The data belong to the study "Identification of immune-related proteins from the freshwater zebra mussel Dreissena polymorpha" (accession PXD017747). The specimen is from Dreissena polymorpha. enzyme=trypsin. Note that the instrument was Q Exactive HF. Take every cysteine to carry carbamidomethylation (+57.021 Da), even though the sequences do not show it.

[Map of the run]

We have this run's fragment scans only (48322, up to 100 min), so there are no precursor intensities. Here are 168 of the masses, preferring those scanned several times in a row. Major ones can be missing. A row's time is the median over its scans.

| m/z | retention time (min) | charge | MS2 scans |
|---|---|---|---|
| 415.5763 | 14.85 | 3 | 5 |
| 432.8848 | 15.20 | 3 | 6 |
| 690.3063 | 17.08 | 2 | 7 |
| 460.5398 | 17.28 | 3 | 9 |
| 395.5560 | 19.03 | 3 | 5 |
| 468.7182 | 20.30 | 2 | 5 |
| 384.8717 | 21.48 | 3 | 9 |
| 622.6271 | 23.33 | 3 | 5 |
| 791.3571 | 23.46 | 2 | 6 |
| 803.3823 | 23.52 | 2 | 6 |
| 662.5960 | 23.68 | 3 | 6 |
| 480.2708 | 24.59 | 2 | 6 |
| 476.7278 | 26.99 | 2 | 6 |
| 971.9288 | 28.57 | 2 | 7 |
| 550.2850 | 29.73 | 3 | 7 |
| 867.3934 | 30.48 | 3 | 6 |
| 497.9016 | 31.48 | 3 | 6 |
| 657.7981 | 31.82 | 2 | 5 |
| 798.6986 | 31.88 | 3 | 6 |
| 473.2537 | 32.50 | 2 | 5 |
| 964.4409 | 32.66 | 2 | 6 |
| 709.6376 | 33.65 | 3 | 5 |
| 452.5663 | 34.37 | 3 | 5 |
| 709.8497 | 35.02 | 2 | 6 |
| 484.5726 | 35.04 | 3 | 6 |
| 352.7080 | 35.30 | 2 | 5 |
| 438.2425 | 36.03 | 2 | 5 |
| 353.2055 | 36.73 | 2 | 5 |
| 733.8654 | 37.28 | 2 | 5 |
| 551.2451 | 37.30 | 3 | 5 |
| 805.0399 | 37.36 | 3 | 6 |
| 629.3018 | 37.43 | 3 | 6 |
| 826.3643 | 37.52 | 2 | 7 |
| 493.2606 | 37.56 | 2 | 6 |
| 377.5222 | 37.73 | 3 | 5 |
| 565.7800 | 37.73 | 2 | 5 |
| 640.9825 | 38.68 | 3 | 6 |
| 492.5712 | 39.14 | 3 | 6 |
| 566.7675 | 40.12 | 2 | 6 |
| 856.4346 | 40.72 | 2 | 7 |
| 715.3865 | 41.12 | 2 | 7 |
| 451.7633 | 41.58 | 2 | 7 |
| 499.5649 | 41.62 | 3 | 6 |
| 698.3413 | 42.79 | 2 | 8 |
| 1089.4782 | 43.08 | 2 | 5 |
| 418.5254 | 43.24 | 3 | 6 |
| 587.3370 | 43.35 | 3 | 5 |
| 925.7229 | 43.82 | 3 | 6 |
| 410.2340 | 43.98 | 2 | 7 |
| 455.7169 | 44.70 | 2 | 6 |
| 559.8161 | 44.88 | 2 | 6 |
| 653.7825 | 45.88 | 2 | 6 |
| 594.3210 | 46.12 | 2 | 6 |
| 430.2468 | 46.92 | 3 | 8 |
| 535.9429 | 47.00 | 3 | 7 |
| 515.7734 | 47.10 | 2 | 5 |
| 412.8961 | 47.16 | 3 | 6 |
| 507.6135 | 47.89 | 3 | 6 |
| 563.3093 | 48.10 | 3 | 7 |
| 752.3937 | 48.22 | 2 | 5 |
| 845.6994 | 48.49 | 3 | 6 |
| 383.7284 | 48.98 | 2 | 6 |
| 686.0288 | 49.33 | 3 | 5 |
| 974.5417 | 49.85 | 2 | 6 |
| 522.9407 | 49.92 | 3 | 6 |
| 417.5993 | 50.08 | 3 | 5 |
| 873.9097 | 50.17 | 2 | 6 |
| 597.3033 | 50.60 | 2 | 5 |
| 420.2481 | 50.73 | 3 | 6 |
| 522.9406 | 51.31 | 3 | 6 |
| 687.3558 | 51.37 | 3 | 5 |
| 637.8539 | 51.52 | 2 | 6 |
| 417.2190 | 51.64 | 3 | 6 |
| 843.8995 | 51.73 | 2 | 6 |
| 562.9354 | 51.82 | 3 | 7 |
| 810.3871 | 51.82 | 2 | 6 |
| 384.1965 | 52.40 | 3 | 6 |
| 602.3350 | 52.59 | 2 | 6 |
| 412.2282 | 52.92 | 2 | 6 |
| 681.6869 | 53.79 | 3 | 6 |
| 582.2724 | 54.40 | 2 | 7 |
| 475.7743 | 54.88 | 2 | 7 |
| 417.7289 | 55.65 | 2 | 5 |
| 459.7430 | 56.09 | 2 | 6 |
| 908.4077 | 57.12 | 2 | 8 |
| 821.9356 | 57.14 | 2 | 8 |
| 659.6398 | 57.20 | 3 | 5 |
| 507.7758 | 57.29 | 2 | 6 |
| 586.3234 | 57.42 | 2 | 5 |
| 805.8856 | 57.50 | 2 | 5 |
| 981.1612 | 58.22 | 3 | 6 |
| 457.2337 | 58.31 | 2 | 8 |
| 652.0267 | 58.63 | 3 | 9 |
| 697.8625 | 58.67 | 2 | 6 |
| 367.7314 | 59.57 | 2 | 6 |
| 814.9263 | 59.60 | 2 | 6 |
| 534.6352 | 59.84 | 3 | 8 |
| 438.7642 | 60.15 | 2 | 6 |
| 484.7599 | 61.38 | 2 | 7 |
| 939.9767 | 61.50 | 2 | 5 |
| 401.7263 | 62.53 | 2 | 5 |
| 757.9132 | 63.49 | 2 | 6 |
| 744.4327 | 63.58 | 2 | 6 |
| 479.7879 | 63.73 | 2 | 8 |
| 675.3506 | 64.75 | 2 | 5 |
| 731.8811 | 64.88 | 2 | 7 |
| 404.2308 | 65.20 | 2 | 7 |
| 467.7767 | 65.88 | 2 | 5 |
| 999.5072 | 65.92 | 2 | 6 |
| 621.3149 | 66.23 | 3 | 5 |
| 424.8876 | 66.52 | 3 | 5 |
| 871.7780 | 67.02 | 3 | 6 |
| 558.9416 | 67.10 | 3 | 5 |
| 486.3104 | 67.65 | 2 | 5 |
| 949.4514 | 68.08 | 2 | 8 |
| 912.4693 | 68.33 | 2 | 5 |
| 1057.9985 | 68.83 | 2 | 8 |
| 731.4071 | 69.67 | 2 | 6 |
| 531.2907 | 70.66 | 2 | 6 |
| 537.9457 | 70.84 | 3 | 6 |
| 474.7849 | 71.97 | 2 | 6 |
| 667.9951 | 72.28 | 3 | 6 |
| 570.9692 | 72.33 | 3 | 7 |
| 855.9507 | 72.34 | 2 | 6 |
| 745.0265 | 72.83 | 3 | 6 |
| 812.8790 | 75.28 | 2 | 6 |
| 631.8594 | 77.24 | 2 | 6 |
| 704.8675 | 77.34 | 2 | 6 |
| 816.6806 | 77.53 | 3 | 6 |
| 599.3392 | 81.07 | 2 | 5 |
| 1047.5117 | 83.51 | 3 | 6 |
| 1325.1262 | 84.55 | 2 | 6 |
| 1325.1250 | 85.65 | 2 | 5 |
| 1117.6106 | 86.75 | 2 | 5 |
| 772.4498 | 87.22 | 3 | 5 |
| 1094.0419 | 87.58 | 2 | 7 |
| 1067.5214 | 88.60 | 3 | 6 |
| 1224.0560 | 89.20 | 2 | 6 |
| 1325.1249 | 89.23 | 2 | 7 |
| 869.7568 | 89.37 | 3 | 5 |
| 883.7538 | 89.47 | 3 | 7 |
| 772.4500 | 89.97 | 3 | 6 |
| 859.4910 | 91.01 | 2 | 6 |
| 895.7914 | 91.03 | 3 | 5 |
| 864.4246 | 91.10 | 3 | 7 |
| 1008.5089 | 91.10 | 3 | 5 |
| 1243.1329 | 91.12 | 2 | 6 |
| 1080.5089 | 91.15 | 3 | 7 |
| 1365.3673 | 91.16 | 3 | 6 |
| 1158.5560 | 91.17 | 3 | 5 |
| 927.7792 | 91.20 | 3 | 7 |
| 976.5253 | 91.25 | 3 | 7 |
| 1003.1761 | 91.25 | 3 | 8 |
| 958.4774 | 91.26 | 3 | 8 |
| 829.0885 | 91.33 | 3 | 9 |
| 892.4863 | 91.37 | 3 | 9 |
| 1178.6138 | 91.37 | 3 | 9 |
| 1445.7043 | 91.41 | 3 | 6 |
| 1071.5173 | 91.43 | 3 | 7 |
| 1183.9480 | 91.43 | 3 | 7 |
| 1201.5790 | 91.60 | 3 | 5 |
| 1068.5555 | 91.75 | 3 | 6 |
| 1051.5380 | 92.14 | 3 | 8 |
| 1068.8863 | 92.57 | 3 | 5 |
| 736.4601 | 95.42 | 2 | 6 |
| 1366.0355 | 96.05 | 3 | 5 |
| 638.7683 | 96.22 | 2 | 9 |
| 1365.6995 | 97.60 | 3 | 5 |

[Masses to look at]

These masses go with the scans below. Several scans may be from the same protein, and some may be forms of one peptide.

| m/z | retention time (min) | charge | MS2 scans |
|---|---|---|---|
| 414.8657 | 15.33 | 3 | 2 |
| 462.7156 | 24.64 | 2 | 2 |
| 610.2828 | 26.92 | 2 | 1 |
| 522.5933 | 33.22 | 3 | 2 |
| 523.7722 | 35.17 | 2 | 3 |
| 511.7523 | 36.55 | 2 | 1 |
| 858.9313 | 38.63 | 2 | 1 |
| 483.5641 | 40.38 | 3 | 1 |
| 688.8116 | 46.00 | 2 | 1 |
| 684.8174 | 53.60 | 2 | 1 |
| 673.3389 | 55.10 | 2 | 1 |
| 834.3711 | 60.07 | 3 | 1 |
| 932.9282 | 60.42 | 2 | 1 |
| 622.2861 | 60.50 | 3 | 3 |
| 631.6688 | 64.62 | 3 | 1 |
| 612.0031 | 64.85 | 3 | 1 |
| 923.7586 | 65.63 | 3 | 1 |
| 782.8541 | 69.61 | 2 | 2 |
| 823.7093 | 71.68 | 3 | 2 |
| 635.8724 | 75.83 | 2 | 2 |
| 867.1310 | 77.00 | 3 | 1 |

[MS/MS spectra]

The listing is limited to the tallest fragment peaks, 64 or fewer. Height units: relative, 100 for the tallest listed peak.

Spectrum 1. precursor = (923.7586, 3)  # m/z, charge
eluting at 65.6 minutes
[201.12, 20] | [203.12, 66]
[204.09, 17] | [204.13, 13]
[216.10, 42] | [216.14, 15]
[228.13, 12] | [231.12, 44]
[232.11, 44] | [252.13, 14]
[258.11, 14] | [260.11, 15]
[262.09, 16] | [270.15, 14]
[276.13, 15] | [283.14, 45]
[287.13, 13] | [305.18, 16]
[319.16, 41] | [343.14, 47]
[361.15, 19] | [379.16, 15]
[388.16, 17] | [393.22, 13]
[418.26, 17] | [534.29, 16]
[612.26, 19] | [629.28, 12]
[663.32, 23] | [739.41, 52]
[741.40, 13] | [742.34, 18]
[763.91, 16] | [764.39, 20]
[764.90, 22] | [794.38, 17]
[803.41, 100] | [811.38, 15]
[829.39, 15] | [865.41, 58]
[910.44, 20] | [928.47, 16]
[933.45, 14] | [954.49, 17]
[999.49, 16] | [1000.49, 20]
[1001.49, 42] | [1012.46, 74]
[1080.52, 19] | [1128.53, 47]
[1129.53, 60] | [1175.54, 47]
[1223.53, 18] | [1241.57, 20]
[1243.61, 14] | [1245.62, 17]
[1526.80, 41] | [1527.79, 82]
Rank 1: VMEQMASKVEGEQFYFAMESKN(+0.98)GK
Confidence: fairly high, 90%
Not ruled out: none found
From: Uncharacterized protein (DPMN_154696, A0A9D4JAM8)
Interpreted peaks: 203.12 a2; 204.13 y2; 231.12 b2; 319.16 y3; 534.29 y5; 663.32 y6; 794.38 y7; 865.41 y8; 1012.46 y9; 1175.54 y10

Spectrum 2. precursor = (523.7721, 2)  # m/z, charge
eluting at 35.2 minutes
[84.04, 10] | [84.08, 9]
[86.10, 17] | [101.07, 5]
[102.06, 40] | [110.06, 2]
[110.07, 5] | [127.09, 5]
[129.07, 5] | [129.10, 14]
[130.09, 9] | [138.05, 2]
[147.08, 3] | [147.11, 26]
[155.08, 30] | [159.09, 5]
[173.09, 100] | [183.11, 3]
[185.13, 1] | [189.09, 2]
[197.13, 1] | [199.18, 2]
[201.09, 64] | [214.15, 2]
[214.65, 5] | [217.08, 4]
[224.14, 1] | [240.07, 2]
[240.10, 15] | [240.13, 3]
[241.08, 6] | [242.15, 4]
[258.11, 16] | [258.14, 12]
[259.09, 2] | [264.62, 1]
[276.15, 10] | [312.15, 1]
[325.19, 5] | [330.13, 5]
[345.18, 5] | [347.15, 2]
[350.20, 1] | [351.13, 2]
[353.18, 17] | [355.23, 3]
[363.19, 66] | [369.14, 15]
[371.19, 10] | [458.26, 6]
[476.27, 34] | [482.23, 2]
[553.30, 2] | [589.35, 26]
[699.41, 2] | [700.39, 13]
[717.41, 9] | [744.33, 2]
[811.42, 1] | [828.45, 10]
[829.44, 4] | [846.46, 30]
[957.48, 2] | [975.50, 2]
Rank 1: AEEQLLSEK
Confidence: high, 99%
Not ruled out: none found
From: Ferritin (DPMN_167929, A0A9D4IZ26)
Interpreted peaks: 84.04 immonium E-H2O; 84.08 immonium K-NH3; 86.10 immonium L/I; 101.07 immonium Q; 102.06 immonium E; 129.10 y1-H2O; 130.09 y1-NH3; 147.11 y1; 173.09 a2; 189.09 internal SE-CO; 201.09 b2; 214.15 internal QL-CO; 217.08 internal SE; 240.10 internal EQ-H2O; 241.08 internal EE-H2O; 242.15 internal QL; 258.11 internal EQ; 258.14 y2-H2O; 259.09 internal EE; 276.15 y2; 330.13 b3; 345.18 y3-H2O; 350.20 y6-H2O^2+; 353.18 internal EQL-H2O; 355.23 internal QLL; 363.19 y3; 371.19 internal EQL; 458.26 y4-H2O; 476.27 y4; 589.35 y5; 699.41 y6-H2O; 700.39 y6-NH3; 717.41 y6; 828.45 y7-H2O; 846.46 y7; 957.48 y8-H2O; 975.50 y8

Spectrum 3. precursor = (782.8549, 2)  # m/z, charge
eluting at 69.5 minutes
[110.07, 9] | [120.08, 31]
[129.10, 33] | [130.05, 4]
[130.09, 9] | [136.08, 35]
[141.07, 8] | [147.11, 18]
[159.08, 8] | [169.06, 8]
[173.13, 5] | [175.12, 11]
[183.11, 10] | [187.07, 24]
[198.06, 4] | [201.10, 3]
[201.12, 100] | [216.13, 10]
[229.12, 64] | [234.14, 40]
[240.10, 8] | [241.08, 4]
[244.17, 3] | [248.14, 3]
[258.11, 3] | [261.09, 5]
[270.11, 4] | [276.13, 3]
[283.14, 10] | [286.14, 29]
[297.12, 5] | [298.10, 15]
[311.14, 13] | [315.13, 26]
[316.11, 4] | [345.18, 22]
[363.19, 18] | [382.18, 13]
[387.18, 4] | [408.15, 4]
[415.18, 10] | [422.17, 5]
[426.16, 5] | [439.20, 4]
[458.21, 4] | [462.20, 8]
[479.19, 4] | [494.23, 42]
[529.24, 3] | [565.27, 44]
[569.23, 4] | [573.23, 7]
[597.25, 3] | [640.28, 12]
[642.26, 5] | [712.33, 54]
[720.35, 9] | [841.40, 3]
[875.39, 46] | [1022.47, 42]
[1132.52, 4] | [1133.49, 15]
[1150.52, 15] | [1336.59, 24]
Rank 1: VEGEQFYFAMESK
Confidence: high, 99%
Not ruled out: none found
From: Uncharacterized protein (DPMN_154696, A0A9D4JAM8)
Interpreted peaks: 120.08 immonium F; 129.10 y1-H2O; 130.09 y1-NH3; 136.08 immonium Y; 147.11 y1; 159.08 internal EG-CO; 169.06 internal EG-H2O; 187.07 internal EG; 201.12 a2; 216.13 y2-H2O; 229.12 b2; 234.14 y2; 240.10 internal EQ-H2O; 248.14 internal QF-CO; 258.11 internal EQ; 261.09 internal ME; 276.13 internal QF; 283.14 internal FY-CO; 286.14 b3; 297.12 internal GEQ-H2O; 298.10 internal EGE-H2O; 311.14 internal FY; 315.13 internal GEQ; 316.11 internal EGE; 345.18 y3-H2O; 363.19 y3; 382.18 internal YFA; 415.18 b4; 439.20 internal QFY; 458.21 internal FYF; 462.20 internal GEQF; 479.19 internal FAME; 494.23 y4; 529.24 internal FYFA; 565.27 y5; 712.33 y6; 875.39 y7; 1022.47 y8; 1132.52 y9-H2O; 1133.49 y9-NH3; 1150.52 y9; 1336.59 y11

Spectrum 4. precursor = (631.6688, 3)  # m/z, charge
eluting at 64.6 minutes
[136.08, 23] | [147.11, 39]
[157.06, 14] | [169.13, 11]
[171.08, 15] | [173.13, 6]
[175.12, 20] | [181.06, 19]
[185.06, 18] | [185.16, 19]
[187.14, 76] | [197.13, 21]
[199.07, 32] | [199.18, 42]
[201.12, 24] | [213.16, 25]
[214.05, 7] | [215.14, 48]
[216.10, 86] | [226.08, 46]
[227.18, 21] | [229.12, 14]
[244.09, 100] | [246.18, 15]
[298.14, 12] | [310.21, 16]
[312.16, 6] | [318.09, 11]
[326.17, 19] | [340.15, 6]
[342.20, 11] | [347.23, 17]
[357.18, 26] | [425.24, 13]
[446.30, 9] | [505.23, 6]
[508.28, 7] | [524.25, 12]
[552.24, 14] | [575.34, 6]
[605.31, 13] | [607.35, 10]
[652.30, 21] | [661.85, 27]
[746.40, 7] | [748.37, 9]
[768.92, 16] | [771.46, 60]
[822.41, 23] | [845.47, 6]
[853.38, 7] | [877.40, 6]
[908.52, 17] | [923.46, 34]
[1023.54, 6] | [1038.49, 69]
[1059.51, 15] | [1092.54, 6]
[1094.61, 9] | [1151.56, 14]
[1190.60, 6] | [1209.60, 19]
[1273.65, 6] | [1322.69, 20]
Rank 1: unknown

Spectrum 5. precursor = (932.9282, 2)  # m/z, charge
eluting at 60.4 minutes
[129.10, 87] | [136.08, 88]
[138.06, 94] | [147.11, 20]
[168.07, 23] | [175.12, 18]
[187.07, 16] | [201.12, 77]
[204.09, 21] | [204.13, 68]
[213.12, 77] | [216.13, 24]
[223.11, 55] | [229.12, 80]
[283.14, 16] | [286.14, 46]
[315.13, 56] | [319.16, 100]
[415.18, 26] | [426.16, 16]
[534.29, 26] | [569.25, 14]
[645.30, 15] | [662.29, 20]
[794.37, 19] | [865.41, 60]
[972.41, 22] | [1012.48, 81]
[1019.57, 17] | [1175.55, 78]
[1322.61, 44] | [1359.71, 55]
Against scan 1, the neutral mass is about 904.41 Da lighter. Shared peaks include that scan's y2, y3, y5, y7, y8, y9 and y10.
Rank 1: VEGEQFYFAMESKN(+0.98)GK
Confidence: high, 99%
Not ruled out: none found
From: Uncharacterized protein (DPMN_154696, A0A9D4JAM8)
Interpreted peaks: 129.10 y1-H2O; 136.08 immonium Y; 147.11 y1; 187.07 internal EG; 201.12 a2; 204.13 y2; 216.13 internal SK; 229.12 b2; 286.14 b3; 315.13 internal GEQ; 319.16 y3; 415.18 b4; 534.29 y5; 794.37 y7; 865.41 y8; 1012.48 y9; 1175.55 y10; 1322.61 y11

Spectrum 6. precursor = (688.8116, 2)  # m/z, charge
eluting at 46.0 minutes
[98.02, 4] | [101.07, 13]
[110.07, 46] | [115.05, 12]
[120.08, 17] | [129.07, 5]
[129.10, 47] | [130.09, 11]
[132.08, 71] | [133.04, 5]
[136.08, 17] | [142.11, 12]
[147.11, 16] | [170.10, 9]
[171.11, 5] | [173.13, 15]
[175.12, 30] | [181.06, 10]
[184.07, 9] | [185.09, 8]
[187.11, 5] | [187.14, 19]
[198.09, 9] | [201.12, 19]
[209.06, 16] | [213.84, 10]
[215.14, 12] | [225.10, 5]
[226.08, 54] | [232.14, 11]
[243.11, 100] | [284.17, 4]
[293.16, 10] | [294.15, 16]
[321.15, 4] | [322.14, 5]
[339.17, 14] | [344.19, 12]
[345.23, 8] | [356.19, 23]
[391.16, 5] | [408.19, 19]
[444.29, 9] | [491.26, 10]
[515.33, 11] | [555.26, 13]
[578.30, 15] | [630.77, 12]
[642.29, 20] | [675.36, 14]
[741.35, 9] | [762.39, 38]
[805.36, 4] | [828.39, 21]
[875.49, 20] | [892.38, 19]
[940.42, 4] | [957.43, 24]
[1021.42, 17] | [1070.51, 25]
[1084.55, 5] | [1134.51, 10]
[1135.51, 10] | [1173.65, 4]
Rank 1: NQLESYSFNM(+15.99)K
Confidence: high, 99%
Not ruled out: none found
From: Heat shock protein 70 (DPMN_194807, A0A9D4BG43)
Interpreted peaks: 101.07 immonium Q; 120.08 immonium F; 129.10 y1-H2O; 130.09 y1-NH3; 136.08 immonium Y; 147.11 y1; 225.10 b2-H2O; 226.08 b2-NH3; 243.11 b2; 294.15 y2; 339.17 b3-NH3; 344.19 y3-CH4SO; 356.19 b3; 391.16 y3-NH3; 408.19 y3; 491.26 y4-CH4SO; 555.26 y4; 642.29 y5; 741.35 y6-CH4SO; 805.36 y6; 828.39 y7-CH4SO; 892.38 y7; 957.43 y8-CH4SO; 1021.42 y8; 1070.51 y9-CH4SO; 1134.51 y9; 1135.51 y9 isotope

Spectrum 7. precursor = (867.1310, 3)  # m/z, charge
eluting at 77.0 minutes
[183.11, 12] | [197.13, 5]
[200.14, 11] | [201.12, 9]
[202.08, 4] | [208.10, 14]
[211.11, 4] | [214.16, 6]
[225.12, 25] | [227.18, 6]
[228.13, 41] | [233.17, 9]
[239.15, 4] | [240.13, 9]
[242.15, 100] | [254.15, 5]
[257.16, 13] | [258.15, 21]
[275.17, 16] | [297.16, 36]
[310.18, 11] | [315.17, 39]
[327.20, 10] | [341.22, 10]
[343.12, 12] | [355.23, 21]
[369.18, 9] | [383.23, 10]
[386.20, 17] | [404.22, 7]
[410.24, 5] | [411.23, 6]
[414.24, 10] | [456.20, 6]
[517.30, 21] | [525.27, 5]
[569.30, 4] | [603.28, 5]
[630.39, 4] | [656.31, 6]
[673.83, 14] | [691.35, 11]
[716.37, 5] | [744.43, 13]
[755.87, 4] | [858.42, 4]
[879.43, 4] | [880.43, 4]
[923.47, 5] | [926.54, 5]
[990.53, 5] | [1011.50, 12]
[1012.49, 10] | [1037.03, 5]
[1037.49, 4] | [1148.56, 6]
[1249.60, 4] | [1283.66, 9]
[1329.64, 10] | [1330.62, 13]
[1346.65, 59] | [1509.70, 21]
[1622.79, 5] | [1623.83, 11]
Rank 1: INSLVNLLEQKNQDM(+15.99)VNLLEQK
Confidence: fairly high, 90%
Not ruled out: none found
From: C1q domain-containing protein (DPMN_104995, A0A9D4K0J0)
Interpreted peaks: 200.14 a2; 211.11 b2-NH3; 228.13 b2; 257.16 y2-H2O; 258.15 y2-NH3; 275.17 y2; 297.16 b3-H2O; 315.17 b3; 327.20 internal LVN; 341.22 internal NLL; 386.20 y3-H2O; 404.22 y3; 410.24 b4-H2O; 411.23 b4-NH3; 414.24 internal NSLV; 517.30 y4; 630.39 y5; 744.43 y6; 858.42 y14-NH3^2+; 923.47 y15^2+; 926.54 y8-CH4SO; 990.53 y8; 1037.03 y17^2+; 1283.66 y11-CH4SO; 1329.64 y11-H2O; 1330.62 y11-NH3
Apparently also in the isolation window: LQLFSDGTILYPTHNQIMNTYK (3+, m/z 866.44): 242.15 b2; 310.18 y2; 355.23 b3; 525.27 y4; 656.31 y5; 1148.56 y9; 1249.60 y10; 1346.65 y11; 1622.79 y13

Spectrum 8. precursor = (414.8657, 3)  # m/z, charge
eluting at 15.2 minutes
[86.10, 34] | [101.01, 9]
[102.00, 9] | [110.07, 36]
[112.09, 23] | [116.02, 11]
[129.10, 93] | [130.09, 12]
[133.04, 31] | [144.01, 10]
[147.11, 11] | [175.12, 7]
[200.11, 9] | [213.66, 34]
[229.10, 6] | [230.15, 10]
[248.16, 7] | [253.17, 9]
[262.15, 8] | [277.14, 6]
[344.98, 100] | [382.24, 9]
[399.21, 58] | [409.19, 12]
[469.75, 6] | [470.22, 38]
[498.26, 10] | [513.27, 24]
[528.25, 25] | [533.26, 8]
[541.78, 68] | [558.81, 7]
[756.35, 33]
Rank 1: no reliable match

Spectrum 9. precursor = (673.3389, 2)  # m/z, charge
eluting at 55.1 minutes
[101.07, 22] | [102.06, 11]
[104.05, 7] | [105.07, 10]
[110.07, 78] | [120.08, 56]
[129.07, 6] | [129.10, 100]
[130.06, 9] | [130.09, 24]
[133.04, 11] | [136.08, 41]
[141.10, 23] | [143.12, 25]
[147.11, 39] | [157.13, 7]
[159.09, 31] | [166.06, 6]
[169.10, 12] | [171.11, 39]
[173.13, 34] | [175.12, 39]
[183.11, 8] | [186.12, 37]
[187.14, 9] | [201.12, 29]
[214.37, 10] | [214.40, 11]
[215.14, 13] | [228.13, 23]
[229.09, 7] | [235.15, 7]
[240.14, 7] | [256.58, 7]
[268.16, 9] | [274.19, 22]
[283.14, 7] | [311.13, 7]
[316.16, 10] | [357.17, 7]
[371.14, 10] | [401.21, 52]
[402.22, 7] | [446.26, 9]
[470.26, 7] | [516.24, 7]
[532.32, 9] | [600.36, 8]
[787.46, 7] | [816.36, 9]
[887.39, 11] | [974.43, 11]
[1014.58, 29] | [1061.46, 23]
Rank 1: VALSSANWDPER via the M+1 peak
Confidence: fairly high, 90%
Not ruled out: none found
From: E2 ubiquitin-conjugating enzyme (DPMN_115969, A0A9D4QT42)
Interpreted peaks: 102.06 immonium E; 143.12 a2; 159.09 immonium W; 171.11 b2; 175.12 y1; 401.21 y3; 516.24 y4; 816.36 y6; 887.39 y7; 974.43 y8; 1061.46 y9

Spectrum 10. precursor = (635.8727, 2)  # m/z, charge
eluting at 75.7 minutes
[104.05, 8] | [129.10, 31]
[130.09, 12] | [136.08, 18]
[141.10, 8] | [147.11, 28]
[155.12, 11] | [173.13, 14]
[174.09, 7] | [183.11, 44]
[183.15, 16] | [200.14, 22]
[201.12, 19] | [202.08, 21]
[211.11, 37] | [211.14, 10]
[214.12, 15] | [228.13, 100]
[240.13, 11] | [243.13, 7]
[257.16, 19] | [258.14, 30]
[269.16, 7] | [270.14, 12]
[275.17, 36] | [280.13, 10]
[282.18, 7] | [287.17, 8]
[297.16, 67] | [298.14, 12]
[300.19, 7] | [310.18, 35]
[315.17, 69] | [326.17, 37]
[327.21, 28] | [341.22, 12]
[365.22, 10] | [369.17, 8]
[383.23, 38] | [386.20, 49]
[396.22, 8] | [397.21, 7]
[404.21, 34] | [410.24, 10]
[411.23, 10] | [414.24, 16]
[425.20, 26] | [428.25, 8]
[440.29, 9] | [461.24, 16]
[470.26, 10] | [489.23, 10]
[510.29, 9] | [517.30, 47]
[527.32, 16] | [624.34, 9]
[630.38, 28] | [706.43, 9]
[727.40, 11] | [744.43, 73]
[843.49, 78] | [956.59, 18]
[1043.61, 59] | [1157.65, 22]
Compared with scan 7, the neutral mass is about 1328.64 Da lighter. Recurring here: scan 7's b2, b3, y2, y3, y4, y5 and y6.
Rank 1: INSLVNLLEQK
Confidence: high, 99%
Not ruled out: none found
From: C1q domain-containing protein (DPMN_104995, A0A9D4K0J0)
Interpreted peaks: 129.10 y1-H2O; 130.09 y1-NH3; 147.11 y1; 173.13 internal SL-CO; 174.09 internal NS-CO; 183.11 internal SL-H2O; 200.14 a2; 201.12 internal SL; 202.08 internal NS; 211.11 b2-NH3; 214.12 internal VN; 228.13 b2; 243.13 internal LE; 257.16 y2-H2O; 258.14 y2-NH3; 275.17 y2; 282.18 internal SLV-H2O; 287.17 a3; 297.16 b3-H2O; 298.14 b3-NH3; 300.19 internal SLV; 315.17 b3; 327.21 internal LVN; 341.22 internal NLL; 386.20 y3-H2O; 404.21 y3; 410.24 b4-H2O; 411.23 b4-NH3; 414.24 internal NSLV; 428.25 b4; 440.29 internal LVNL; 470.26 internal NLLE; 510.29 b5-NH3; 517.30 y4; 527.32 b5; 624.34 b6-NH3; 630.38 y5; 727.40 y6-NH3; 744.43 y6; 843.49 y7; 956.59 y8; 1043.61 y9; 1157.65 y10

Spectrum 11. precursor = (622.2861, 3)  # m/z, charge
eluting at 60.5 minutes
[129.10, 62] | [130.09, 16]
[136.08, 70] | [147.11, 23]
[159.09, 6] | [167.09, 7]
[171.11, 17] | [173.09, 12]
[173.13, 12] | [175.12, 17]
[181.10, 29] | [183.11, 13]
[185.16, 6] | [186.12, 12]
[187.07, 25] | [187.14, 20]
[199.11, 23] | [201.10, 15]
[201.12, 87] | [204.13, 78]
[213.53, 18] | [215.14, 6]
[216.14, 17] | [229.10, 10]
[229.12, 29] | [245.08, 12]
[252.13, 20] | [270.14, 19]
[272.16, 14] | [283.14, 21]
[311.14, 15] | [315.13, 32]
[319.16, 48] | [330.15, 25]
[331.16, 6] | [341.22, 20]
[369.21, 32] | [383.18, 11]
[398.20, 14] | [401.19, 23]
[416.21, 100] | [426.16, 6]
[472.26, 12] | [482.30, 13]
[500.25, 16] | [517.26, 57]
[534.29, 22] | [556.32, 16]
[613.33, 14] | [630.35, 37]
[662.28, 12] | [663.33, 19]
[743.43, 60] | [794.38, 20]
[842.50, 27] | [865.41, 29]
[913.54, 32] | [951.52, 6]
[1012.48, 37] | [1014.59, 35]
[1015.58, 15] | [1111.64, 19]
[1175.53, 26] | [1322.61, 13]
Same neutral mass as scan 5, in a different charge state and at about the same time. The peaks in common include that scan's y2, y3, y5, y7, y8, y9, y10 and y11.
Rank 1: VEGEQFYFAMESKN(+0.98)GK
Confidence: high, 99%
Not ruled out: none found
From: Uncharacterized protein (DPMN_154696, A0A9D4JAM8)
Interpreted peaks: 129.10 y1-H2O; 130.09 y1-NH3; 136.08 immonium Y; 147.11 y1; 186.12 y2-H2O; 201.12 a2; 204.13 y2; 229.12 b2; 315.13 internal GEQ; 319.16 y3; 517.26 y5-NH3; 534.29 y5; 663.33 y6; 794.38 y7; 865.41 y8; 1012.48 y9; 1175.53 y10; 1322.61 y11

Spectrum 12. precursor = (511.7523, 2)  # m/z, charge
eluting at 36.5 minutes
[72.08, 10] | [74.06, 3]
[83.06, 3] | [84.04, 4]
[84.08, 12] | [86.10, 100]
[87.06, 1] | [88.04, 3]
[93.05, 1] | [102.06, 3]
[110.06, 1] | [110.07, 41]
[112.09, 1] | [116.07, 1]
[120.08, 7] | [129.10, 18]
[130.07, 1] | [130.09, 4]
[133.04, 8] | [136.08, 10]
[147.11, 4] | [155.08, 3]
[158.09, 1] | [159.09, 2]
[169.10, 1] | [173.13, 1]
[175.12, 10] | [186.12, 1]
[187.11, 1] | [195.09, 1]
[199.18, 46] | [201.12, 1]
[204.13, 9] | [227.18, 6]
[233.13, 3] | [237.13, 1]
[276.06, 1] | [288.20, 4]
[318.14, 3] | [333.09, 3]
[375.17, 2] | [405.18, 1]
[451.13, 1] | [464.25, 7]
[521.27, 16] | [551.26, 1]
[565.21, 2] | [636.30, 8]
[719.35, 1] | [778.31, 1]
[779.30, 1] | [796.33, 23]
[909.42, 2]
Rank 1: LICDGPYGK
Confidence: high, 99%
Not ruled out: none found
From: Macroglobulin domain-containing protein (DPMN_022705, A0A9D4SCJ8)
Interpreted peaks: 84.08 immonium K-NH3; 86.10 immonium L/I; 88.04 immonium D; 129.10 y1-H2O; 130.09 y1-NH3; 133.04 immonium C(cam); 136.08 immonium Y; 147.11 y1; 155.08 internal GP; 186.12 y2-H2O; 187.11 y2-NH3; 199.18 a2; 204.13 y2; 227.18 b2; 276.06 internal CD; 318.14 internal GPY; 333.09 internal CDG; 464.25 y4; 521.27 y5; 636.30 y6; 778.31 y7-H2O; 779.30 y7-NH3; 796.33 y7; 909.42 y8

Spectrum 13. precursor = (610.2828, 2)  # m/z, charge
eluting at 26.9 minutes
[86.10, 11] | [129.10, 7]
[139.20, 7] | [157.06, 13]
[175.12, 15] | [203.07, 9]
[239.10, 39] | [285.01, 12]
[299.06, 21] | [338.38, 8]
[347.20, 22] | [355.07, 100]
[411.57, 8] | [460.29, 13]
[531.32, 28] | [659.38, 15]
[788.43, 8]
Rank 1: SDDNEQALTAR
Confidence: high, 99%
Not ruled out: none found
From: Adenylate kinase (DPMN_022635, A0A9D4NPM8)
Interpreted peaks: 86.10 immonium L/I; 175.12 y1; 203.07 b2; 347.20 y3; 460.29 y4; 531.32 y5; 659.38 y6; 788.43 y7

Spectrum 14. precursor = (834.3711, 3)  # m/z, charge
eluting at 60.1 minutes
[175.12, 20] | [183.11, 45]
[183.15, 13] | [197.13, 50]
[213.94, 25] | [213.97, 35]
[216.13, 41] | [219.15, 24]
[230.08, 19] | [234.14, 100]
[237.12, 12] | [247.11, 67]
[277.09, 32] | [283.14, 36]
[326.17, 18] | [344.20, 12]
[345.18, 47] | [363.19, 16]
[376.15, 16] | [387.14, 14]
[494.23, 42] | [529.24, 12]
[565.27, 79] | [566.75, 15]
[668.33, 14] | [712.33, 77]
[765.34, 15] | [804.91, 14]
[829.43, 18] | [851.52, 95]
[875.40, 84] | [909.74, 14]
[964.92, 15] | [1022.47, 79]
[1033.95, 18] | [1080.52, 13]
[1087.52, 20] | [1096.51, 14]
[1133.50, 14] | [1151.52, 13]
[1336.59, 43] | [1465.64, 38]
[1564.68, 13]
Relative to scan 3, this peptide measures about 936.40 Da heavier. Shared peaks include that scan's y2, y3, y4, y5, y6, y7, y8 and y11.
Rank 1: VM(+15.99)EQM(+15.99)ASKVEGEQFYFAMESK
Confidence: high, 99%
Not ruled out: none found
From: Uncharacterized protein (DPMN_154696, A0A9D4JAM8)
Interpreted peaks: 183.11 b2-CH4SO; 216.13 y2-H2O; 234.14 y2; 247.11 b2; 277.09 internal M(+15.99)E; 345.18 y3-H2O; 363.19 y3; 376.15 b3; 494.23 y4; 565.27 y5; 566.75 y9-H2O^2+; 712.33 y6; 875.40 y7; 1022.47 y8; 1133.50 y9-NH3; 1336.59 y11; 1465.64 y12; 1564.68 y13

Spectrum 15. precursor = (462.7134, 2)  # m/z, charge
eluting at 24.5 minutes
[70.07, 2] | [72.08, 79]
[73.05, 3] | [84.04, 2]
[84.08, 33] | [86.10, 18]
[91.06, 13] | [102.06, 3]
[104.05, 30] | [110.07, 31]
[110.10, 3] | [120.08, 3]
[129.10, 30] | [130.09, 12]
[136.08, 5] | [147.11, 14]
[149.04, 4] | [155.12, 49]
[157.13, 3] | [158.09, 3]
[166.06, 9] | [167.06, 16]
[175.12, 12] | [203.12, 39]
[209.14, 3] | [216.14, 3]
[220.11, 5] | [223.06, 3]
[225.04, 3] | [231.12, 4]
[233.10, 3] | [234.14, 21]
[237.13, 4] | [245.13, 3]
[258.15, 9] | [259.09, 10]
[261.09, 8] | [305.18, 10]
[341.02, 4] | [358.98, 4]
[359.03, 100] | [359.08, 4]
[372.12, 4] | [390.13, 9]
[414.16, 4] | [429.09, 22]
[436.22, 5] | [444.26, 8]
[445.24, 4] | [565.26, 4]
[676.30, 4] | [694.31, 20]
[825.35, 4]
Rank 1: VMEQ(+0.98)MASK
Confidence: high, 99%
Not ruled out: none found
From: Uncharacterized protein (DPMN_154696, A0A9D4JAM8)
Interpreted peaks: 72.08 immonium V; 84.04 immonium E-H2O; 84.08 immonium K-NH3; 102.06 immonium E; 104.05 immonium M; 129.10 y1-H2O; 130.09 y1-NH3; 147.11 y1; 203.12 a2; 216.14 y2-H2O; 231.12 b2; 234.14 y2; 305.18 y3; 372.12 internal MEQ(+0.98)-H2O; 390.13 internal MEQ(+0.98); 436.22 y4; 565.26 y5; 676.30 y6-H2O; 694.31 y6; 825.35 y7

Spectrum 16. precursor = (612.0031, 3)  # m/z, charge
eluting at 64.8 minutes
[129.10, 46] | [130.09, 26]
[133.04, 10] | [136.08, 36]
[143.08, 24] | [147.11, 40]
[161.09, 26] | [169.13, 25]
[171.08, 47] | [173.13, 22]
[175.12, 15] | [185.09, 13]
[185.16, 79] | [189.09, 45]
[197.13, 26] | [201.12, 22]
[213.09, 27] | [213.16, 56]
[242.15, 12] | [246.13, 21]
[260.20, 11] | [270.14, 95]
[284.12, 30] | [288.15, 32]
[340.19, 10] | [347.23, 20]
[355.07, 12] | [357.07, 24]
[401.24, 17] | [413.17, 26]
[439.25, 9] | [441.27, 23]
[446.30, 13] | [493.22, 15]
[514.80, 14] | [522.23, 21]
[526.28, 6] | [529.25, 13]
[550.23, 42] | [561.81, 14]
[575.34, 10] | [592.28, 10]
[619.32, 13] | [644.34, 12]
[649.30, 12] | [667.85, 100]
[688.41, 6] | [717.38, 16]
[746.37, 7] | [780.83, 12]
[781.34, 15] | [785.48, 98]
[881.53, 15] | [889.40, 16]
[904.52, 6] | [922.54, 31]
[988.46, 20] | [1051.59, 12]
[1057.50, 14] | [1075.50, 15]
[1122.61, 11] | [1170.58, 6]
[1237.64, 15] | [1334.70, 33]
Rank 1: STVIVPDAEHPLEVSIK
Confidence: high, 99%
Not ruled out: none found
From: Macroglobulin domain-containing protein (DPMN_022705, A0A9D4SCJ8)
Interpreted peaks: 129.10 y1-H2O; 130.09 y1-NH3; 147.11 y1; 161.09 a2; 169.13 internal VP-CO; 171.08 b2-H2O; 173.13 internal TV-CO; 185.09 internal PD-CO; 185.16 internal VI-CO; 189.09 b2; 197.13 internal VP; 201.12 internal TV; 213.09 internal PD; 213.16 internal VI; 260.20 y2; 270.14 b3-H2O; 284.12 internal PDA; 288.15 b3; 340.19 internal PLE; 347.23 y3; 401.24 b4; 413.17 internal PDAE; 439.25 internal PLEV; 446.30 y4; 526.28 y9^2+; 550.23 internal PDAEH; 561.81 y10^2+; 575.34 y5; 619.32 y11^2+; 667.85 y12^2+; 717.38 y13^2+; 785.48 y7; 904.52 y8-H2O; 922.54 y8; 1051.59 y9; 1122.61 y10; 1237.64 y11; 1334.70 y12

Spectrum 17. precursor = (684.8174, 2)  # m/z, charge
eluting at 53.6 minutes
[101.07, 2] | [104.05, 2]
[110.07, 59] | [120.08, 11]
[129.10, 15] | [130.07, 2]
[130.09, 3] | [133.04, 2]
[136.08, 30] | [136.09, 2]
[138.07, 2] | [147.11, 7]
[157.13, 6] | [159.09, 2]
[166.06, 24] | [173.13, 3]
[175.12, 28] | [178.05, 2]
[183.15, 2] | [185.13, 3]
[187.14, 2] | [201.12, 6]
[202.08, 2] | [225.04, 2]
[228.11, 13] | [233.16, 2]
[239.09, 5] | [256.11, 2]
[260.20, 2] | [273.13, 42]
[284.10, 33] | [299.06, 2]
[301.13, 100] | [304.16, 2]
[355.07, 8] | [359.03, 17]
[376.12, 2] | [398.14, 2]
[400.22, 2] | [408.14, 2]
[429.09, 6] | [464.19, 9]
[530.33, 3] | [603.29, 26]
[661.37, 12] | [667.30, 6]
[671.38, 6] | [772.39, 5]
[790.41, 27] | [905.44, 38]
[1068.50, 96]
Rank 1: YHYDEMLLER
Confidence: medium, 75%
Not ruled out: none of these - very low, 25%
Interpreted peaks: 104.05 immonium M; 110.07 immonium H; 136.08 immonium Y; 175.12 y1; 273.13 a2; 301.13 b2; 304.16 y2; 376.12 internal DEM; 400.22 y3-NH3; 408.14 internal YDE; 464.19 b3; 530.33 y4; 603.29 y9^2+; 661.37 y5; 790.41 y6; 905.44 y7; 1068.50 y8

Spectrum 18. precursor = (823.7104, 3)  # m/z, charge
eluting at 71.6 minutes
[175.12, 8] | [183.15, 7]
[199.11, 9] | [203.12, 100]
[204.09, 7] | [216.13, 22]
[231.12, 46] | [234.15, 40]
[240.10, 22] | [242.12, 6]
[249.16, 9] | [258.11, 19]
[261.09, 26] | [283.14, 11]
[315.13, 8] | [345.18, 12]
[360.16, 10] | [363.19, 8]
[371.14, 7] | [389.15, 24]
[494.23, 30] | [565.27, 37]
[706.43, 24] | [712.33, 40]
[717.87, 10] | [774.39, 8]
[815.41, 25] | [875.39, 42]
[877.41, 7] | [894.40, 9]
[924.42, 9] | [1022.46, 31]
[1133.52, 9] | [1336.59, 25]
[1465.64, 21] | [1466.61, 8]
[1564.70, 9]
Compared with scan 14, the neutral mass is about 31.98 Da lighter. The peaks in common include that scan's y4, y5, y6, y7, y8, y11, y12 and y13.
Rank 1: VMEQMASKVEGEQFYFAMESK
Confidence: high, 99%
Not ruled out: none found
From: Uncharacterized protein (DPMN_154696, A0A9D4JAM8)
Interpreted peaks: 203.12 a2; 216.13 y2-H2O; 231.12 b2; 234.15 y2; 240.10 internal EQ-H2O; 258.11 internal EQ; 261.09 internal ME; 315.13 internal GEQ; 345.18 y3-H2O; 360.16 b3; 363.19 y3; 371.14 internal MEQ-H2O; 389.15 internal MEQ; 494.23 y4; 565.27 y5; 712.33 y6; 875.39 y7; 1022.46 y8; 1336.59 y11; 1465.64 y12; 1564.70 y13

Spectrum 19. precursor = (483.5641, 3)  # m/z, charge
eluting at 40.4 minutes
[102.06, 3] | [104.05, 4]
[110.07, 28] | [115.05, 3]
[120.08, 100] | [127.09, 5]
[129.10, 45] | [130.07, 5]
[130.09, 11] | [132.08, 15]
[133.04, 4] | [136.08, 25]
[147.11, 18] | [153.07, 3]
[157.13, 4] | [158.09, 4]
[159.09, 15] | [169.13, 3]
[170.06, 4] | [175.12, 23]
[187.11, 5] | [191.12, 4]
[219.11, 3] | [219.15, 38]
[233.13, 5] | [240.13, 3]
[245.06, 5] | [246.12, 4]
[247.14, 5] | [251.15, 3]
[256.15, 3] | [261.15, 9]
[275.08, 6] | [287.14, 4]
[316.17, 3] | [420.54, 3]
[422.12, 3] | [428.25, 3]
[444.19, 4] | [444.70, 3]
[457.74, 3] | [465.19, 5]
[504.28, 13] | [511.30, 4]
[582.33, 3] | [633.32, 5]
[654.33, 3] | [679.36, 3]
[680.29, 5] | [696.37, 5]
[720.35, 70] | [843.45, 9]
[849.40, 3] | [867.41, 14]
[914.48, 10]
Rank 1: NCM(+15.99)IAFNAHLNK
Confidence: high, 99%
Not ruled out: none found
From: C1q domain-containing protein (DPMN_104995, A0A9D4K0J0)
Interpreted peaks: 104.05 immonium M; 110.07 immonium H; 120.08 immonium F; 129.10 y1-H2O; 130.09 y1-NH3; 133.04 immonium C(cam); 147.11 y1; 256.15 y4^2+; 261.15 y2; 275.08 b2; 422.12 b3; 457.74 y8^2+; 511.30 y4; 582.33 y5; 679.36 y6-NH3; 696.37 y6; 843.45 y7; 914.48 y8
Apparently also in the isolation window: VFSELSER (2+, m/z 483.75): 175.12 y1; 247.14 b2; 504.28 y4; 633.32 y5; 720.35 y6; 867.41 y7

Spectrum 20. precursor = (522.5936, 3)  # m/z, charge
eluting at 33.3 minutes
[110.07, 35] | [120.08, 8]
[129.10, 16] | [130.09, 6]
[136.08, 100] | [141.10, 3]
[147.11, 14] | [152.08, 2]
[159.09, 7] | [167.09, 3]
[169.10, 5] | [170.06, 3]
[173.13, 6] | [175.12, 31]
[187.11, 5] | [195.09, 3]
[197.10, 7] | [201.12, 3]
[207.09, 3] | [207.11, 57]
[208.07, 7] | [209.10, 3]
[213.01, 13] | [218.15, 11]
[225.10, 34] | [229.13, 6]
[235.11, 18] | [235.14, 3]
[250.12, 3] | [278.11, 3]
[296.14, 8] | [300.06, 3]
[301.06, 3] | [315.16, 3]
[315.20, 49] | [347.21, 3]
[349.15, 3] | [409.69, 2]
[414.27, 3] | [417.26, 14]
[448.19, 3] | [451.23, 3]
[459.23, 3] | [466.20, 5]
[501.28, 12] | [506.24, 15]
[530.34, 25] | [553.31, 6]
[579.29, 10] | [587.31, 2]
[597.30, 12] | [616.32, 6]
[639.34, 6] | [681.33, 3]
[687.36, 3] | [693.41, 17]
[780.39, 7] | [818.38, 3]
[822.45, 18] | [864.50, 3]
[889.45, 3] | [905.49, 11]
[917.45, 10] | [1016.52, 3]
Rank 1: SHATSLM(+15.99)EYINKR
Confidence: fairly high, 90%
Not ruled out: none found
From: Ferritin (DPMN_167929, A0A9D4IZ26)
Interpreted peaks: 110.07 immonium H; 136.08 immonium Y; 173.13 internal SL-CO; 175.12 y1; 197.10 a2; 201.12 internal SL; 207.09 b2-H2O; 209.10 internal HA; 225.10 b2; 296.14 b3; 347.21 y5^2+; 417.26 y3; 466.20 b5-H2O; 530.34 y4; 579.29 b6-H2O; 597.30 b6; 693.41 y5; 822.45 y6; 905.49 y7-CH4SO

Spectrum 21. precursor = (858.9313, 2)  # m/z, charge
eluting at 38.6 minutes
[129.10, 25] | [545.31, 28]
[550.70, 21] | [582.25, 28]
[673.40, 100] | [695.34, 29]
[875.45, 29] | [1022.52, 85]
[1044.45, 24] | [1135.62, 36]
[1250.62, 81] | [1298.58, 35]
Rank 1: VTEHDLFSDKPSSVR
Confidence: fairly high, 90%
Not ruled out: none found
From: Macroglobulin domain-containing protein (DPMN_022705, A0A9D4SCJ8)
Interpreted peaks: 545.31 y5; 582.25 b5; 673.40 y6; 695.34 b6; 875.45 y8; 1022.52 y9; 1044.45 b9; 1135.62 y10; 1250.62 y11

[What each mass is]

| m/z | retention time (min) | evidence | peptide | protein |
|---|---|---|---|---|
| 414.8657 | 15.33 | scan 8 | no label | - |
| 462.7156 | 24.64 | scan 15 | VMEQ(+0.98)MASK | Uncharacterized protein (A0A9D4JAM8) |
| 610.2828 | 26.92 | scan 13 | SDDNEQALTAR | Adenylate kinase (A0A9D4NPM8) |
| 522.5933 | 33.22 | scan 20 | SHATSLM(+15.99)EYINKR | Ferritin (A0A9D4IZ26) |
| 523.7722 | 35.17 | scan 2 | AEEQLLSEK | Ferritin (A0A9D4IZ26) |
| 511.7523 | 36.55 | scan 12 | LICDGPYGK | Macroglobulin domain-containing protein (A0A9D4SCJ8) |
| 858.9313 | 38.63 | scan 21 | VTEHDLFSDKPSSVR | Macroglobulin domain-containing protein (A0A9D4SCJ8) |
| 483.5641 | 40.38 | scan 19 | NCM(+15.99)IAFNAHLNK | C1q domain-containing protein (A0A9D4K0J0) |
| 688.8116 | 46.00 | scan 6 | NQLESYSFNM(+15.99)K | Heat shock protein 70 (A0A9D4BG43) |
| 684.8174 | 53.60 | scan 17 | YHYDEMLLER (uncertain) | - |
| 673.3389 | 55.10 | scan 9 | VALSSANWDPER via the M+1 peak | E2 ubiquitin-conjugating enzyme (A0A9D4QT42) |
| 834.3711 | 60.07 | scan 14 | VM(+15.99)EQM(+15.99)ASKVEGEQFYFAMESK | Uncharacterized protein (A0A9D4JAM8) |
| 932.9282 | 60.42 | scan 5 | VEGEQFYFAMESKN(+0.98)GK | Uncharacterized protein (A0A9D4JAM8) |
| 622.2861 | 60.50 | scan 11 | VEGEQFYFAMESKN(+0.98)GK | Uncharacterized protein (A0A9D4JAM8) |
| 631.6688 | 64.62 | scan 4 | no label | - |
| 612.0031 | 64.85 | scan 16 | STVIVPDAEHPLEVSIK | Macroglobulin domain-containing protein (A0A9D4SCJ8) |
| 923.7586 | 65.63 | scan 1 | VMEQMASKVEGEQFYFAMESKN(+0.98)GK | Uncharacterized protein (A0A9D4JAM8) |
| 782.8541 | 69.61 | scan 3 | VEGEQFYFAMESK | Uncharacterized protein (A0A9D4JAM8) |
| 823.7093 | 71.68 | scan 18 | VMEQMASKVEGEQFYFAMESK | Uncharacterized protein (A0A9D4JAM8) |
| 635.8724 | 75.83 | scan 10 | INSLVNLLEQK | C1q domain-containing protein (A0A9D4K0J0) |
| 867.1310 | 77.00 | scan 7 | INSLVNLLEQKNQDM(+15.99)VNLLEQK | C1q domain-containing protein (A0A9D4K0J0) |

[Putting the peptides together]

- Scans 1, 3, 5, 11, 14, 15 and 18: 5 peptides of Uncharacterized protein (DPMN_154696, A0A9D4JAM8). These scans cover residues 29-52 of its 56 residues.
- Scans 2 and 20: 2 peptides of Ferritin (DPMN_167929, A0A9D4IZ26). These scans cover residues 17-25 and 74-86 of its 298 residues.
- Scans 7, 10 and 19: 3 peptides of C1q domain-containing protein (DPMN_104995, A0A9D4K0J0). These scans cover residues 12-33 and 98-109 of its 202 residues.
- Scans 12, 16 and 21: 3 peptides of Macroglobulin domain-containing protein (DPMN_022705, A0A9D4SCJ8). These scans cover residues 62-102 of its 244 residues.